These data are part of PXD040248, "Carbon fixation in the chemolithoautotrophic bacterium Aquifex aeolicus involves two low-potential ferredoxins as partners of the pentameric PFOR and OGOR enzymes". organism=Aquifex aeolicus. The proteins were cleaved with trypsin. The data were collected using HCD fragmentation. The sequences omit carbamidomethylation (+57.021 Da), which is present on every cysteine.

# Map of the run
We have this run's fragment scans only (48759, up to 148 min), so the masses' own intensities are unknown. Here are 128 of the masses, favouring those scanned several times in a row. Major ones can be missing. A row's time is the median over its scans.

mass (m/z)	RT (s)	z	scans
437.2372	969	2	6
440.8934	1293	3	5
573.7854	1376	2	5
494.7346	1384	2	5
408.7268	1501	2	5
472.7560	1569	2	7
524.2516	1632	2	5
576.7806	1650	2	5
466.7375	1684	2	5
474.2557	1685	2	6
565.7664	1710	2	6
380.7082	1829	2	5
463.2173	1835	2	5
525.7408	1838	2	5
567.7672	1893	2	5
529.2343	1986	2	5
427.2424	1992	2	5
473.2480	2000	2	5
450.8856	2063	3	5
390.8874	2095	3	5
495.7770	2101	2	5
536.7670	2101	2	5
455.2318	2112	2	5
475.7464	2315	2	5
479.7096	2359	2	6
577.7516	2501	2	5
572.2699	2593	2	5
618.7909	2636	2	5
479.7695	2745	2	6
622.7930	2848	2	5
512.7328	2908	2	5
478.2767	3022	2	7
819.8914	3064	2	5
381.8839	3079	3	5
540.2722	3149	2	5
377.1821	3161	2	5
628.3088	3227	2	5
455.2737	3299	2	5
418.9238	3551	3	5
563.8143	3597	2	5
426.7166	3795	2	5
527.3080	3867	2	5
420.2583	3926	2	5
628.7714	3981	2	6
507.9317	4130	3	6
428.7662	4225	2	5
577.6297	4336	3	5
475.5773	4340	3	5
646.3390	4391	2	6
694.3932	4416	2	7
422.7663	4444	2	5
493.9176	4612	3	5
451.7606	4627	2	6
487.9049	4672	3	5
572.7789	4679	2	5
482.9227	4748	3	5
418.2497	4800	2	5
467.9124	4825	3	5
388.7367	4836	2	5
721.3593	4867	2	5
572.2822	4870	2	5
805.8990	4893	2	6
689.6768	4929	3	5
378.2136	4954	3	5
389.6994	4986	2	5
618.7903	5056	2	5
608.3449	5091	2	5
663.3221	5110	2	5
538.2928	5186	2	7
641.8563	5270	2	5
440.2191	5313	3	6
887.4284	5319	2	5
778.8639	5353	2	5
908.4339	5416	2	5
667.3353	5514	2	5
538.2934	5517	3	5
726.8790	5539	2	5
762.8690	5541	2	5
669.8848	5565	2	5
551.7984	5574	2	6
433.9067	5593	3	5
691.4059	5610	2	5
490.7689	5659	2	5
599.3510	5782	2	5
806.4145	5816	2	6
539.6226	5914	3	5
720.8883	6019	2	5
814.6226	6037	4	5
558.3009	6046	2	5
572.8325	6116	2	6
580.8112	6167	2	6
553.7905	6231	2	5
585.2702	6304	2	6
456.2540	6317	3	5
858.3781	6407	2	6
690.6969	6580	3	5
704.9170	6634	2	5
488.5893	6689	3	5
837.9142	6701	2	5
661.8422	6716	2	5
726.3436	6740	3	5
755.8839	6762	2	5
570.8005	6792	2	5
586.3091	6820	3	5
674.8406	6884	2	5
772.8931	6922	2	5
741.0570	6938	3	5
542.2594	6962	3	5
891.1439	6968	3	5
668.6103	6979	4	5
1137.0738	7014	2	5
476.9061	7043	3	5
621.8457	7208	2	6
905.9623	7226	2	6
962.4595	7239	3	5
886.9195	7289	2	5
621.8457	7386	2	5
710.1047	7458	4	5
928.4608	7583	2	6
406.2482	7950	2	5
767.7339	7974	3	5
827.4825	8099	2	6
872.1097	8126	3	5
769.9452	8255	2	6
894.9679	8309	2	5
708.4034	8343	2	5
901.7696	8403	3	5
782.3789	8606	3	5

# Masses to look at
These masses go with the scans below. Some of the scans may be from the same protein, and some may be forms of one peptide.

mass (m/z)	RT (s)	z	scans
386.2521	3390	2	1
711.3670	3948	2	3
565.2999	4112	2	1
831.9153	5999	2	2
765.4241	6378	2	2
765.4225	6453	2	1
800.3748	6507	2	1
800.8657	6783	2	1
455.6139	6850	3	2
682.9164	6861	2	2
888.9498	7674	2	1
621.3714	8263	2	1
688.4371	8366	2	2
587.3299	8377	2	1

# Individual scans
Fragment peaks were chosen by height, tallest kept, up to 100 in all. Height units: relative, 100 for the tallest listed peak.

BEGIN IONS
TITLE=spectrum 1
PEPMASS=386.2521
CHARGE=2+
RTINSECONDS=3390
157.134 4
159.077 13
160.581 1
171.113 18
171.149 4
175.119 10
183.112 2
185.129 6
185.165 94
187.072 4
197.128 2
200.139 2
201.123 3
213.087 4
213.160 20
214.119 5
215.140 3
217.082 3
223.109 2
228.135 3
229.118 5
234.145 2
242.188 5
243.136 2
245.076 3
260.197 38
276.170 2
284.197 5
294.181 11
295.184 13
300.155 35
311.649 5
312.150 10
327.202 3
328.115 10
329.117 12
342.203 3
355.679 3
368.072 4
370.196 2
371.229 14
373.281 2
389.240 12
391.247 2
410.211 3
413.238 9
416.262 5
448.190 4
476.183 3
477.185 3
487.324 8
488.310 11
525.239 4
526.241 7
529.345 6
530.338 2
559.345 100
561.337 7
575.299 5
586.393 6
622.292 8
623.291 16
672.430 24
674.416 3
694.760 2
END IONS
Best hit: VIAVELK - 99%
Source protein: Protein QmcA (ebs, O67057)
Marked peaks:
559.345 → y5
185.165 → a2
260.197 → y2
300.155 → int. AVE
672.430 → y6
213.160 → b2
171.113 → int. AV
371.229 → y3-H2O
389.240 → y3
488.310 → y4
413.238 → int. IAVE
185.129 → int. IA
229.118 → int. VE
284.197 → b3
242.188 → y2-H2O
157.134 → int. IA-CO
201.123 → int. VE-CO
215.140 → int. EL-CO
342.203 → int. VEL
243.136 → int. EL

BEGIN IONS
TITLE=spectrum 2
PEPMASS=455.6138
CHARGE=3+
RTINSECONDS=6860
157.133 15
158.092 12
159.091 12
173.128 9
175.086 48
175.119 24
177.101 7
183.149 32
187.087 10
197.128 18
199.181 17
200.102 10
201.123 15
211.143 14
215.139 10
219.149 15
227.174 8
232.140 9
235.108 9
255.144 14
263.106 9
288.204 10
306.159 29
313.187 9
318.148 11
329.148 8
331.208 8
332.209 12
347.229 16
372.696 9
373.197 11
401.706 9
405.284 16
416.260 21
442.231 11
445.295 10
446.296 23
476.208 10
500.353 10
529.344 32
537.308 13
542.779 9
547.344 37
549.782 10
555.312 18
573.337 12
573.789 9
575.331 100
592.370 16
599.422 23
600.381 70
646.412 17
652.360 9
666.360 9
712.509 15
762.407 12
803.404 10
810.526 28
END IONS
Best hit: ILAQEPIAIQLR - 99%
Source protein: Protein QmcA (ebs, O67057)
Marked peaks:
600.381 → y5
529.344 → y4
175.119 → y1
416.260 → y3
555.312 → b5
199.181 → a2
158.092 → y1-NH3
442.231 → int. LAQE
288.204 → y2
313.187 → int. LAQ
652.360 → b6
227.174 → b2
Probable co-eluting peptide: YATLGDVVTVTVK, charge 3, m/z 455.93; its peaks: b2 235.108, y3 347.229, y4 446.296, y5 547.344, y6 646.412

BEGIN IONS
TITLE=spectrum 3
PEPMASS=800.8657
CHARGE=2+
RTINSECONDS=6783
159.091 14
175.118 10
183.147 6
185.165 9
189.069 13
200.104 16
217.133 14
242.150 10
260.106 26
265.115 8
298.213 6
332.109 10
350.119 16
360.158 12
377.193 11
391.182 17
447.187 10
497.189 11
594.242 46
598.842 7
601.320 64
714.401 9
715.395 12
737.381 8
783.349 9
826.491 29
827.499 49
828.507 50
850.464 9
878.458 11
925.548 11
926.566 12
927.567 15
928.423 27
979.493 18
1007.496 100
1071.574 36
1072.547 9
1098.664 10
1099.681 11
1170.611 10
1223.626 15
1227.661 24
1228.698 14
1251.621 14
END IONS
Best hit: GYRPQLYEPFN[Deamidated]SE - 90%
Source protein: Methionyl-tRNA formyltransferase (fmt, O67890)
Marked peaks:
1007.496 → b8
594.242 → y5
350.119 → y3
1223.626 → a10
1251.621 → b10
715.395 → b6
360.158 → int. PFN[Deamidated]
878.458 → b7
377.193 → b3
497.189 → y4
332.109 → y3-H2O
447.187 → int. PFN[Deamidated]S
850.464 → a7

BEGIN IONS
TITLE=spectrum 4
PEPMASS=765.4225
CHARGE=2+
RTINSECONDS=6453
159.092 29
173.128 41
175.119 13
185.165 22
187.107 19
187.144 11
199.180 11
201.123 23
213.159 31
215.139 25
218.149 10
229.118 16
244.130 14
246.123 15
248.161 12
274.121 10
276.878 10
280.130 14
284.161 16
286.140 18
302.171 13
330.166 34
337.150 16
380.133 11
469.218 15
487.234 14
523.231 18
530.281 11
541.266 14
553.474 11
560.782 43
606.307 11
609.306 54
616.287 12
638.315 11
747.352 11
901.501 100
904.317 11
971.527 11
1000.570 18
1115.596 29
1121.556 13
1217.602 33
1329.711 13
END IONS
Best hit: TVTLDVPTQDVITK - 90%
Source protein: Protein QmcA (ebs, O67057)
Marked peaks:
901.501 → y8
173.128 → a2
330.166 → int. TLD
1115.596 → y10
201.123 → b2
1000.570 → y9
284.161 → b3-H2O
541.266 → int. PTQDV
302.171 → b3
248.161 → y2
530.281 → b5

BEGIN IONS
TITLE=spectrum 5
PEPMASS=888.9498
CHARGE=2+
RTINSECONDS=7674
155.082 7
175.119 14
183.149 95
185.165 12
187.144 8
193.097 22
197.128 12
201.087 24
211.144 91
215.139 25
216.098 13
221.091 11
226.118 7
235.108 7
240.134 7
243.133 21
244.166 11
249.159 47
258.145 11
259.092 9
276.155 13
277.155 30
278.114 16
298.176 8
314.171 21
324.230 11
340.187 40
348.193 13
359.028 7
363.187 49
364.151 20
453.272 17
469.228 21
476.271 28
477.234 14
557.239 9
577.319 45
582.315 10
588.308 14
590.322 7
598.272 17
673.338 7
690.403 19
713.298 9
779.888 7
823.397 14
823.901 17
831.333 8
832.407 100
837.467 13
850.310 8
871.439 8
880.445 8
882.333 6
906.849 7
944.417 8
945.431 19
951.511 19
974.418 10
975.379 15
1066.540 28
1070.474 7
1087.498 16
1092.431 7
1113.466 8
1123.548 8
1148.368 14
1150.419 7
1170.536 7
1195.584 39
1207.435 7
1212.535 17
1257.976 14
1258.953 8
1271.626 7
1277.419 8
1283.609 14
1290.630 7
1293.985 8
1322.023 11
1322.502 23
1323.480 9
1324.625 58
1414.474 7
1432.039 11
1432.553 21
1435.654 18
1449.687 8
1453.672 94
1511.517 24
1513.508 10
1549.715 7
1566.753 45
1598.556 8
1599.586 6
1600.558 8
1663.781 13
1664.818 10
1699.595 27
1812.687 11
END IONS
Best hit: IPIEEEDNFLTLSEK - 99%
Source protein: Methionyl-tRNA formyltransferase (fmt, O67890)
Marked peaks:
832.407 → y14++
183.149 → a2
1453.672 → y12
211.144 → b2
1324.625 → y11
363.187 → y3
1566.753 → y13
577.319 → y5
340.187 → int. PIE
1195.584 → y10
476.271 → y4
1066.540 → y9
215.139 → int. LT
243.133 → int. IE
469.228 → int. PIEE
951.511 → y8
690.403 → y6
1435.654 → y12-H2O
453.272 → b4
823.901 → y14-NH3++
598.272 → int. PIEEE
1087.498 → b9
1283.609 → b11-H2O
823.397 → y14-H2O++
276.155 → y2
837.467 → y7
197.128 → int. LT-H2O
258.145 → y2-H2O
324.230 → b3
582.315 → b5
259.092 → int. EE
713.298 → int. PIEEED
187.144 → int. LT-CO
1070.474 → b9-NH3
1549.715 → y13-NH3

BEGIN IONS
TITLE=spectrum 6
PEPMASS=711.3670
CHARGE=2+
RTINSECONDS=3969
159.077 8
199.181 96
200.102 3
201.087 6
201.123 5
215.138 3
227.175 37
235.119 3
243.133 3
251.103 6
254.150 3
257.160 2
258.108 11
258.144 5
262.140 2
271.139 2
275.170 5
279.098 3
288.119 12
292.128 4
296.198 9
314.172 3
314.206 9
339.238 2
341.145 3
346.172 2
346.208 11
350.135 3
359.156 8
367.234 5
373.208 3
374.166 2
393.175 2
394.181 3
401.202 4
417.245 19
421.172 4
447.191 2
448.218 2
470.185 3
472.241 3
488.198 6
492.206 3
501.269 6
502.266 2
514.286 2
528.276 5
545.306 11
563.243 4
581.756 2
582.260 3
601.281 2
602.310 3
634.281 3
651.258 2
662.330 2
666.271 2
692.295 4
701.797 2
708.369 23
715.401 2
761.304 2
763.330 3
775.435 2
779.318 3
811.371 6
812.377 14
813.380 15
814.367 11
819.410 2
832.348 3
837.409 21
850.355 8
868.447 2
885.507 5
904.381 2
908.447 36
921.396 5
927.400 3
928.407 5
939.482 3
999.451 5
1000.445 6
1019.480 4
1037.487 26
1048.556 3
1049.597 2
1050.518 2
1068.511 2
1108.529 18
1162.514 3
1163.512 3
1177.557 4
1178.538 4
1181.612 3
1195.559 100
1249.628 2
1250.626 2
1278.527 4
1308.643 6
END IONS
Best hit: IISAEAEYQAAQK - 99%
Source protein: Protein QmcA (ebs, O67057)
Marked peaks:
1195.559 → y11
199.181 → a2
227.175 → b2
908.447 → y8
1037.487 → y9
708.369 → y6
837.409 → y7
417.245 → y4
1108.529 → y10
288.119 → int. SAE
346.208 → y3
545.306 → y5
296.198 → b3-H2O
314.206 → b3
159.077 → int. SA
359.156 → int. SAEA
201.087 → int. AE
1308.643 → y12
275.170 → y2
367.234 → b4-H2O
528.276 → y5-NH3
258.144 → y2-NH3
201.123 → int. IS
1177.557 → y11-H2O
401.202 → int. ISAE
421.172 → int. EYQ
1178.538 → y11-NH3
292.128 → int. YQ
1019.480 → y9-H2O
492.206 → int. AEYQ
200.102 → int. QA
514.286 → b5
346.172 → y6-NH3++
271.139 → int. QAA
257.160 → y2-H2O
Probable co-eluting peptide: STNAYAVITPQEK, charge 2, m/z 711.37; its peaks: b4 374.166, y4 501.269, y5 602.310, y6 715.401, y8 885.507

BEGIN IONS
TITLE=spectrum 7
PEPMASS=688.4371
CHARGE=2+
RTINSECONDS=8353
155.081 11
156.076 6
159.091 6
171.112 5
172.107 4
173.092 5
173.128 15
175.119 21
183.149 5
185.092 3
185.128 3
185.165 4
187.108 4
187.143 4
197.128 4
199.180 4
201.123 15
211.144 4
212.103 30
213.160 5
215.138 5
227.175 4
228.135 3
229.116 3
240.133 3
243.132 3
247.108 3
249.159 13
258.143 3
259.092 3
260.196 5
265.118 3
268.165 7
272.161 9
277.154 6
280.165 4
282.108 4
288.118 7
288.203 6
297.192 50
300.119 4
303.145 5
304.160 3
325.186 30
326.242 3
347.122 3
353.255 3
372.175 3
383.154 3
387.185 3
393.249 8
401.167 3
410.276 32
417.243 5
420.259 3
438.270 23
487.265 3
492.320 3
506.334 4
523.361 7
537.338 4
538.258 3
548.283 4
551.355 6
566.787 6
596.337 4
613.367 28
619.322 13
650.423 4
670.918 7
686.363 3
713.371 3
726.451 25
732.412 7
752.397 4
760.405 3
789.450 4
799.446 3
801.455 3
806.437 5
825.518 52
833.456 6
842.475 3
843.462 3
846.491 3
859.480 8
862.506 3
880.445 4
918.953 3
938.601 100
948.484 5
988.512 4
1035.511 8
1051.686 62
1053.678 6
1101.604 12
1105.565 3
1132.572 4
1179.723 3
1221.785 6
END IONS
Best hit: GPGLIIVIPIIDR - 99%
Source protein: Protein QmcA (ebs, O67057)
Marked peaks:
938.601 → y8
1051.686 → y9
825.518 → y7
297.192 → a4
410.276 → a5
325.186 → b4
212.103 → b3
613.367 → y5
726.451 → y6
438.270 → b5
175.119 → y1
201.123 → int. ID-CO
155.081 → b2
523.361 → a6
268.165 → int. PGL
1221.785 → y11
551.355 → b6
171.112 → int. GL
183.149 → int. IP-CO
213.160 → int. IV
199.180 → int. LI-CO
227.175 → int. LI
185.165 → int. IV-CO
596.337 → y5-NH3
650.423 → b7
211.144 → int. IP
420.259 → b5-H2O
326.242 → int. IIV
229.116 → int. ID

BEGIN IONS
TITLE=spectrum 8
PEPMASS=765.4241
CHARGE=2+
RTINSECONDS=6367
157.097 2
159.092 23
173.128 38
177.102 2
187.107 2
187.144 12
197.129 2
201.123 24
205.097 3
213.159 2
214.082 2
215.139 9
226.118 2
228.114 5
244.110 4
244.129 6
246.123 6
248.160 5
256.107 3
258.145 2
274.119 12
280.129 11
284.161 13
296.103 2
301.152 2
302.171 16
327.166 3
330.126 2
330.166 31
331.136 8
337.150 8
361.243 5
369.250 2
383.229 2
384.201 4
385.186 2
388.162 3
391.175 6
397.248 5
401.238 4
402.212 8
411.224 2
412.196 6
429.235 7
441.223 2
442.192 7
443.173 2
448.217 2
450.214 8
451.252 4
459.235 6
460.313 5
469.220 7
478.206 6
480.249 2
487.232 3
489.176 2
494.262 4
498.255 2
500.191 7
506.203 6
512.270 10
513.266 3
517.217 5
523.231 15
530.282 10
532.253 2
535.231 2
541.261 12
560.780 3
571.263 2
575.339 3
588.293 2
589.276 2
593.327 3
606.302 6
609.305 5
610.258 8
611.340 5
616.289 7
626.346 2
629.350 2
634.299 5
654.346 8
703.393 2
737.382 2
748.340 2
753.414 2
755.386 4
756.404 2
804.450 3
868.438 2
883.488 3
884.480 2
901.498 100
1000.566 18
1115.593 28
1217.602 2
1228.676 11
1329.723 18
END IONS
The same precursor as scan 4. The peaks in common include scan 4's b2, b3, b5, y2, y8, y9 and y10.
Best hit: TVTLDVPTQDVITK - 99%
Source protein: Protein QmcA (ebs, O67057)
Marked peaks:
901.498 → y8
173.128 → a2
330.166 → int. TLD
1115.593 → y10
201.123 → b2
1329.723 → y12
1000.566 → y9
302.171 → b3
284.161 → b3-H2O
541.261 → int. PTQDV
187.144 → int. TL-CO
1228.676 → y11
530.282 → b5
512.270 → b5-H2O
215.139 → int. TL
654.346 → int. PTQDVI
442.192 → int. PTQD
429.235 → int. VTLD
361.243 → y3
611.340 → b6-H2O
460.313 → y4
397.248 → b4-H2O
248.160 → y2
451.252 → y8++
804.450 → y7
575.339 → y5
327.166 → int. PTQ
883.488 → y8-H2O
884.480 → y8-NH3
703.393 → y6
213.159 → int. VI
629.350 → b6
197.129 → int. VP

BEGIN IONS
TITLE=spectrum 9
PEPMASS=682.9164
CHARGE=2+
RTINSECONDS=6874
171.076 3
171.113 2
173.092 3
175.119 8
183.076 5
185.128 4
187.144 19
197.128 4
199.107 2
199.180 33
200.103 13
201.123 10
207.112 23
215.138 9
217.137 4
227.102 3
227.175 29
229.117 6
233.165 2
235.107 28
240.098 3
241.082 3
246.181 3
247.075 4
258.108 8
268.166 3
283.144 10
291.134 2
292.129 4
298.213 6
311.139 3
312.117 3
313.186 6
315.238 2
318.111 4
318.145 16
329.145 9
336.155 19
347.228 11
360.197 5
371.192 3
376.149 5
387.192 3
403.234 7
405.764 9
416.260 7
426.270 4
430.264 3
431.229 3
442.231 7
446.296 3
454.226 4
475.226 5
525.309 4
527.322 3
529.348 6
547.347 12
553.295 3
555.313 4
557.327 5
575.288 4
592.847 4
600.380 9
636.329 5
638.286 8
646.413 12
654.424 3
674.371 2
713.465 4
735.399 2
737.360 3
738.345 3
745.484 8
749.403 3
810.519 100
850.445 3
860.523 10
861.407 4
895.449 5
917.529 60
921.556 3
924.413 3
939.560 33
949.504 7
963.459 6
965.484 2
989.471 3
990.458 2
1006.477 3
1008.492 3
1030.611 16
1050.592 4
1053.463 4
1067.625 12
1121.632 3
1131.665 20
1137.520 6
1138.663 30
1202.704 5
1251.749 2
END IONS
Same neutral mass as scan 2, in a different charge state and at about the same time. The peaks in common include that scan's b2, b5, y1, y3, y4 and y5.
Best hit: ILAQEPIAIQLR - 99%
Source protein: Protein QmcA (ebs, O67057)
Marked peaks:
810.519 → y7
199.180 → a2
939.560 → y8
1138.663 → y10
227.175 → b2
1067.625 → y9
329.145 → int. AQE
405.764 → y7++
600.380 → y5
175.119 → y1
442.231 → int. LAQE
416.260 → y3
298.213 → b3
529.348 → y4
313.186 → int. LAQ
713.465 → y6
555.313 → b5
1050.592 → y9-NH3
525.309 → y9-H2O++
426.270 → b4
921.556 → y8-H2O
527.322 → a5
1121.632 → y10-NH3
1251.749 → y11
Probable co-eluting peptide: YATLGDVVTVTVK, charge 2, m/z 683.38; its peaks: b2 235.107, y2 246.181, b3 336.155, y3 347.228, y4 446.296, y5 547.347, y6 646.413, y7 745.484, y9 917.529, y10 1030.611, y11 1131.665, y12 1202.704

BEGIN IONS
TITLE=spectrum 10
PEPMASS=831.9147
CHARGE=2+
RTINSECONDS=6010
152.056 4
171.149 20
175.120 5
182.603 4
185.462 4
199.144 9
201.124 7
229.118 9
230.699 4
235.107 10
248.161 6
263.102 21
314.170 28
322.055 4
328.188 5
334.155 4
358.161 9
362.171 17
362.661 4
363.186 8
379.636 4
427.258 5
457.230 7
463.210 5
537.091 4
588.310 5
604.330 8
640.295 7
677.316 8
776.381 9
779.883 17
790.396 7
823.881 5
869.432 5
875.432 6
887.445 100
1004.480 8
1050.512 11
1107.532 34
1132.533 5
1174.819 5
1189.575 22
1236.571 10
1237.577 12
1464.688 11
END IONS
Best hit: VVDLEGYPGEIQDTK - 99%
Source protein: Methionyl-tRNA formyltransferase (fmt, O67890)
Marked peaks:
887.445 → y8
1107.532 → y10
314.170 → b3
171.149 → a2
1237.577 → y11 isotope
1464.688 → y13
1050.512 → y9
1236.571 → y11
776.381 → b7
229.118 → int. DL
358.161 → int. DLE
199.144 → b2
363.186 → y3
604.330 → y5
457.230 → int. VDLE
640.295 → int. PGEIQD
201.124 → int. DL-CO
790.396 → y7
248.161 → y2
869.432 → y8-H2O
328.188 → int. VDL
427.258 → b4

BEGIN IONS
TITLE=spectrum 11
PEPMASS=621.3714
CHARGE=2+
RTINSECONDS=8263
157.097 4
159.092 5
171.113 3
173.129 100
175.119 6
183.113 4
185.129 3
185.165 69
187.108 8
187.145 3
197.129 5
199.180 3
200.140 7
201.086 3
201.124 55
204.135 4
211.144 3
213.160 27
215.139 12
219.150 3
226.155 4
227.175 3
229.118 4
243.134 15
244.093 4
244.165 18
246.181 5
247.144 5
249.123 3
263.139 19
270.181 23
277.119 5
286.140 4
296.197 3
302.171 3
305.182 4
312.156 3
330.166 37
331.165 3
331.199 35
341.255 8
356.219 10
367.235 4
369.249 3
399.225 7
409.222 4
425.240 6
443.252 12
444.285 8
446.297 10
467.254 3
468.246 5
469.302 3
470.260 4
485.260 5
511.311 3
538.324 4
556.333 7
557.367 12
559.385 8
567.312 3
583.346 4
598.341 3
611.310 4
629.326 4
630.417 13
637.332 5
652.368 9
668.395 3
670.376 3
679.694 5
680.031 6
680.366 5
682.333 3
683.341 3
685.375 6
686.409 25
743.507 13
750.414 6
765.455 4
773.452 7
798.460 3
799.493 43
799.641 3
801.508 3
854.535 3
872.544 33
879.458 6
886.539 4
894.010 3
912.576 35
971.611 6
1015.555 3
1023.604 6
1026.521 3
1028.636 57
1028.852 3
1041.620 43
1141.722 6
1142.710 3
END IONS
Best hit: SLEILELISPK - 99%
Source protein: Methionyl-tRNA formyltransferase (fmt, O67890)
Marked peaks:
173.129 → a2
201.124 → b2
799.493 → y7
1041.620 → y9
330.166 → b3
912.576 → y8
331.199 → y3
686.409 → y6
270.181 → y5-H2O++
244.165 → y2
243.134 → int. LE
557.367 → y5
215.139 → int. LE-CO
443.252 → b4
356.219 → int. LEI
444.285 → y4
556.333 → b5
425.240 → b4-H2O
685.375 → b6
1023.604 → y9-H2O
485.260 → int. EILE
538.324 → b5-H2O
226.155 → y2-H2O
183.113 → b2-H2O
227.175 → int. IL
798.460 → b7
312.156 → b3-H2O
469.302 → int. LEIL
199.180 → int. IL-CO
302.171 → a3
668.395 → y6-H2O
Probable co-eluting peptide: VLGVELALSIVK, charge 2, m/z 620.90; its peaks: b2 213.160, y2 246.181, b4 369.249, y4 446.297, y5 559.385, y6 630.417, y7 743.507, y8 872.544, y9 971.611, y10 1028.636, y11 1141.722

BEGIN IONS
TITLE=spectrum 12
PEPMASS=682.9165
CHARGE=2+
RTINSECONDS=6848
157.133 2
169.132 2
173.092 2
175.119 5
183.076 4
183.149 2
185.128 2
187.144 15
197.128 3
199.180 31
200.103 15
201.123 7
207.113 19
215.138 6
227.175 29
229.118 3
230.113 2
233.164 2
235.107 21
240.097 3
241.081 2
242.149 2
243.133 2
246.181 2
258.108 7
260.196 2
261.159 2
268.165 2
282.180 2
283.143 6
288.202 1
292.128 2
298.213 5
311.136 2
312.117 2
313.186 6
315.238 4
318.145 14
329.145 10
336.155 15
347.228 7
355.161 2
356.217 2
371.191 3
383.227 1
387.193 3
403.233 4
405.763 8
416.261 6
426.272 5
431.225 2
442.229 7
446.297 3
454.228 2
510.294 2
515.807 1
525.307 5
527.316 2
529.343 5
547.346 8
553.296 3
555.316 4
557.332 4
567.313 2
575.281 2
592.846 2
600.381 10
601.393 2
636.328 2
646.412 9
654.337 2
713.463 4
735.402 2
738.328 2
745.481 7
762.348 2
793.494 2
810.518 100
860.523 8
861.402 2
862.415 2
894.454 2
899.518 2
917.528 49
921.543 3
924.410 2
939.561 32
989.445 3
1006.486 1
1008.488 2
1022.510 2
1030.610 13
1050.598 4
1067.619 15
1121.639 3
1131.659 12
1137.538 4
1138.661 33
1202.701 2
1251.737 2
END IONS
Same precursor as scan 9 and at about the same time. Shared peaks include scan 9's y5, y6, y7, y7++, y8, y9, y10 and y11.
Best hit: ILAQEPIAIQLR - 99%
Source protein: Protein QmcA (ebs, O67057)
Marked peaks:
810.518 → y7
1138.661 → y10
939.561 → y8
199.180 → a2
227.175 → b2
200.103 → int. AQ
1067.619 → y9
600.381 → y5
329.145 → int. AQE
405.763 → y7++
442.229 → int. LAQE
258.108 → int. QE
416.261 → y3
313.186 → int. LAQ
298.213 → b3
525.307 → y9-H2O++
529.343 → y4
426.272 → b4
175.119 → y1
555.316 → b5
1050.598 → y9-NH3
713.463 → y6
1121.639 → y10-NH3
921.543 → y8-H2O
240.097 → int. QE-H2O
282.180 → int. PIA
242.149 → int. IQ
793.494 → y7-NH3
185.128 → int. LA
230.113 → int. QE-CO
1251.737 → y11
527.316 → a5
311.136 → int. AQE-H2O
157.133 → int. LA-CO
355.161 → int. QEP
288.202 → y2
Probable co-eluting peptide: YATLGDVVTVTVK, charge 2, m/z 683.38; its peaks: b2 235.107, y2 246.181, b3 336.155, y3 347.228, y4 446.297, y5 547.346, y6 646.412, y7 745.481, y9 917.528, y10 1030.610, y11 1131.659, y12 1202.701

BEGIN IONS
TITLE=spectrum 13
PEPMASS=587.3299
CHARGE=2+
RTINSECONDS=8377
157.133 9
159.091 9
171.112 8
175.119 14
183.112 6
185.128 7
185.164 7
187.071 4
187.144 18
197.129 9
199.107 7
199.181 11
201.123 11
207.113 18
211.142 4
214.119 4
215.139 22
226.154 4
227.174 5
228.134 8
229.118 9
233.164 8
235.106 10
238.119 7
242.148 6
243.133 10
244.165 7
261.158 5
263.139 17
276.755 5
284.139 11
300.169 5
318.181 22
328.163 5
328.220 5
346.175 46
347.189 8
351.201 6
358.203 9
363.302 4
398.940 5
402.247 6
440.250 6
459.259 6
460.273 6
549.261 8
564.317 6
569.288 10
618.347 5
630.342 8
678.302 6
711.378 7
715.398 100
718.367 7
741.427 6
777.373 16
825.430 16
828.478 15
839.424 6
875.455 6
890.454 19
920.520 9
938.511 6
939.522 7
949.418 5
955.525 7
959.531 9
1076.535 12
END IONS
Best hit: not identified

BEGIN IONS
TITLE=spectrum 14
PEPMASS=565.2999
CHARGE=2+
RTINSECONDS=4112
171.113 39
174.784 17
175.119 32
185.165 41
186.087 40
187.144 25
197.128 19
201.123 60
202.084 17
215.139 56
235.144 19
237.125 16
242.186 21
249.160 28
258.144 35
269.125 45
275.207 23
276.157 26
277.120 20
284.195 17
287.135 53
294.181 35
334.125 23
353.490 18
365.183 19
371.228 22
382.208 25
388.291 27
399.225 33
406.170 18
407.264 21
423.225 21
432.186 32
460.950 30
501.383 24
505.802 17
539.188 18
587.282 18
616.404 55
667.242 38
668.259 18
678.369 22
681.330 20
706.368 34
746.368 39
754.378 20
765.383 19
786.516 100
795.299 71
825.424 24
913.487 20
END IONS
Best hit: no peptide assigned

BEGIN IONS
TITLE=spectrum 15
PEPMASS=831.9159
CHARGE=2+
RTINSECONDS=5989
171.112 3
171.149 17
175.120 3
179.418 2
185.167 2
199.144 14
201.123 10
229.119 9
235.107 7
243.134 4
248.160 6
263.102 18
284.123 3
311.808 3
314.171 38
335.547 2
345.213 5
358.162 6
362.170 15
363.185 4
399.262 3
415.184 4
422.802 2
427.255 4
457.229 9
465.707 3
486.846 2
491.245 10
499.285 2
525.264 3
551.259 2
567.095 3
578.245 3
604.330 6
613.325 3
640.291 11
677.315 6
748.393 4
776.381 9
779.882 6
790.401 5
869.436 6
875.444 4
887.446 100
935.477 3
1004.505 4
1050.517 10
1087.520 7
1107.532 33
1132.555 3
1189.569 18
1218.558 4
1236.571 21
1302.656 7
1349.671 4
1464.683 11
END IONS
Same precursor as scan 10 and at about the same time. Shared peaks include scan 10's y2, y3, y5, y8, y9, y10, y11 and y13.
Best hit: VVDLEGYPGEIQDTK - 99%
Source protein: Methionyl-tRNA formyltransferase (fmt, O67890)
Marked peaks:
887.446 → y8
314.171 → b3
1107.532 → y10
1236.571 → y11
171.149 → a2
199.144 → b2
1464.683 → y13
640.291 → int. PGEIQD
1050.517 → y9
491.245 → y4
201.123 → int. DL-CO
776.381 → b7
229.119 → int. DL
457.229 → int. VDLE
869.436 → y8-H2O
604.330 → y5
358.162 → int. DLE
248.160 → y2
243.134 → int. LE
1218.558 → y11-H2O
363.185 → y3
427.255 → b4
415.184 → int. DLEG
399.262 → a4
525.264 → int. PGEIQ
613.325 → b6
284.123 → int. PGE

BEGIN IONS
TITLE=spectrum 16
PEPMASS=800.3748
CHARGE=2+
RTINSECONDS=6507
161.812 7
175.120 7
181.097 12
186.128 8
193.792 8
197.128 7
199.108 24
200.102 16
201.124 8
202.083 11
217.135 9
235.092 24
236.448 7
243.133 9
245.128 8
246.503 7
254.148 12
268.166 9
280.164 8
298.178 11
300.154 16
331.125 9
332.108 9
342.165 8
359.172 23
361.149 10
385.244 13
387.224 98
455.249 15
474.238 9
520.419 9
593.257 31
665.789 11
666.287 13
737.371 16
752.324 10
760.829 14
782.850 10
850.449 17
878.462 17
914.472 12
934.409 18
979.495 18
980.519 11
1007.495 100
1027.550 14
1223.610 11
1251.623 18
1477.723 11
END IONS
Against scan 3, the neutral mass is about 0.98 Da lighter. Shared peaks include that scan's b7, b8 and b10. Moved by the same mass: that scan's y5 to 593.257.
Best hit: GYRPQLYEPFNSE - 90%
Source protein: Methionyl-tRNA formyltransferase (fmt, O67890)
Marked peaks:
1007.495 → b8
593.257 → y5
235.092 → y2
359.172 → int. PFN
979.495 → a8
1251.623 → b10
878.462 → b7
474.238 → b4
331.125 → y3-H2O
332.108 → y3-NH3

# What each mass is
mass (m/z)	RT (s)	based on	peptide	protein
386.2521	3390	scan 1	VIAVELK	ebs
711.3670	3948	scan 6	IISAEAEYQAAQK	ebs
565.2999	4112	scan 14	no label	-
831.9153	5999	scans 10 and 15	VVDLEGYPGEIQDTK	fmt
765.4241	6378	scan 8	TVTLDVPTQDVITK	ebs
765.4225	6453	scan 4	TVTLDVPTQDVITK	ebs
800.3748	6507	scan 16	GYRPQLYEPFNSE	fmt
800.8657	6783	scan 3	GYRPQLYEPFN[Deamidated]SE	fmt
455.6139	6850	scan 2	ILAQEPIAIQLR	ebs
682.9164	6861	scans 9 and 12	ILAQEPIAIQLR	ebs
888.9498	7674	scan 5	IPIEEEDNFLTLSEK	fmt
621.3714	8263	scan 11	SLEILELISPK	fmt
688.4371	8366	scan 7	GPGLIIVIPIIDR	ebs
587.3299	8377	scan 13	no label	-

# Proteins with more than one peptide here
- Scans 1, 2, 4, 6, 7, 8, 9 and 12: 5 peptides of Protein QmcA (ebs, O67057). These scans cover residues 45-57, 65-78, 156-162, 188-200 and 207-218 of its 253 residues.
- Scans 3, 5, 10, 11, 15 and 16: 4 peptides of Methionyl-tRNA formyltransferase (fmt, O67890). These scans cover residues 151-165, 245-259, 269-279 and 291-303 of its 303 residues.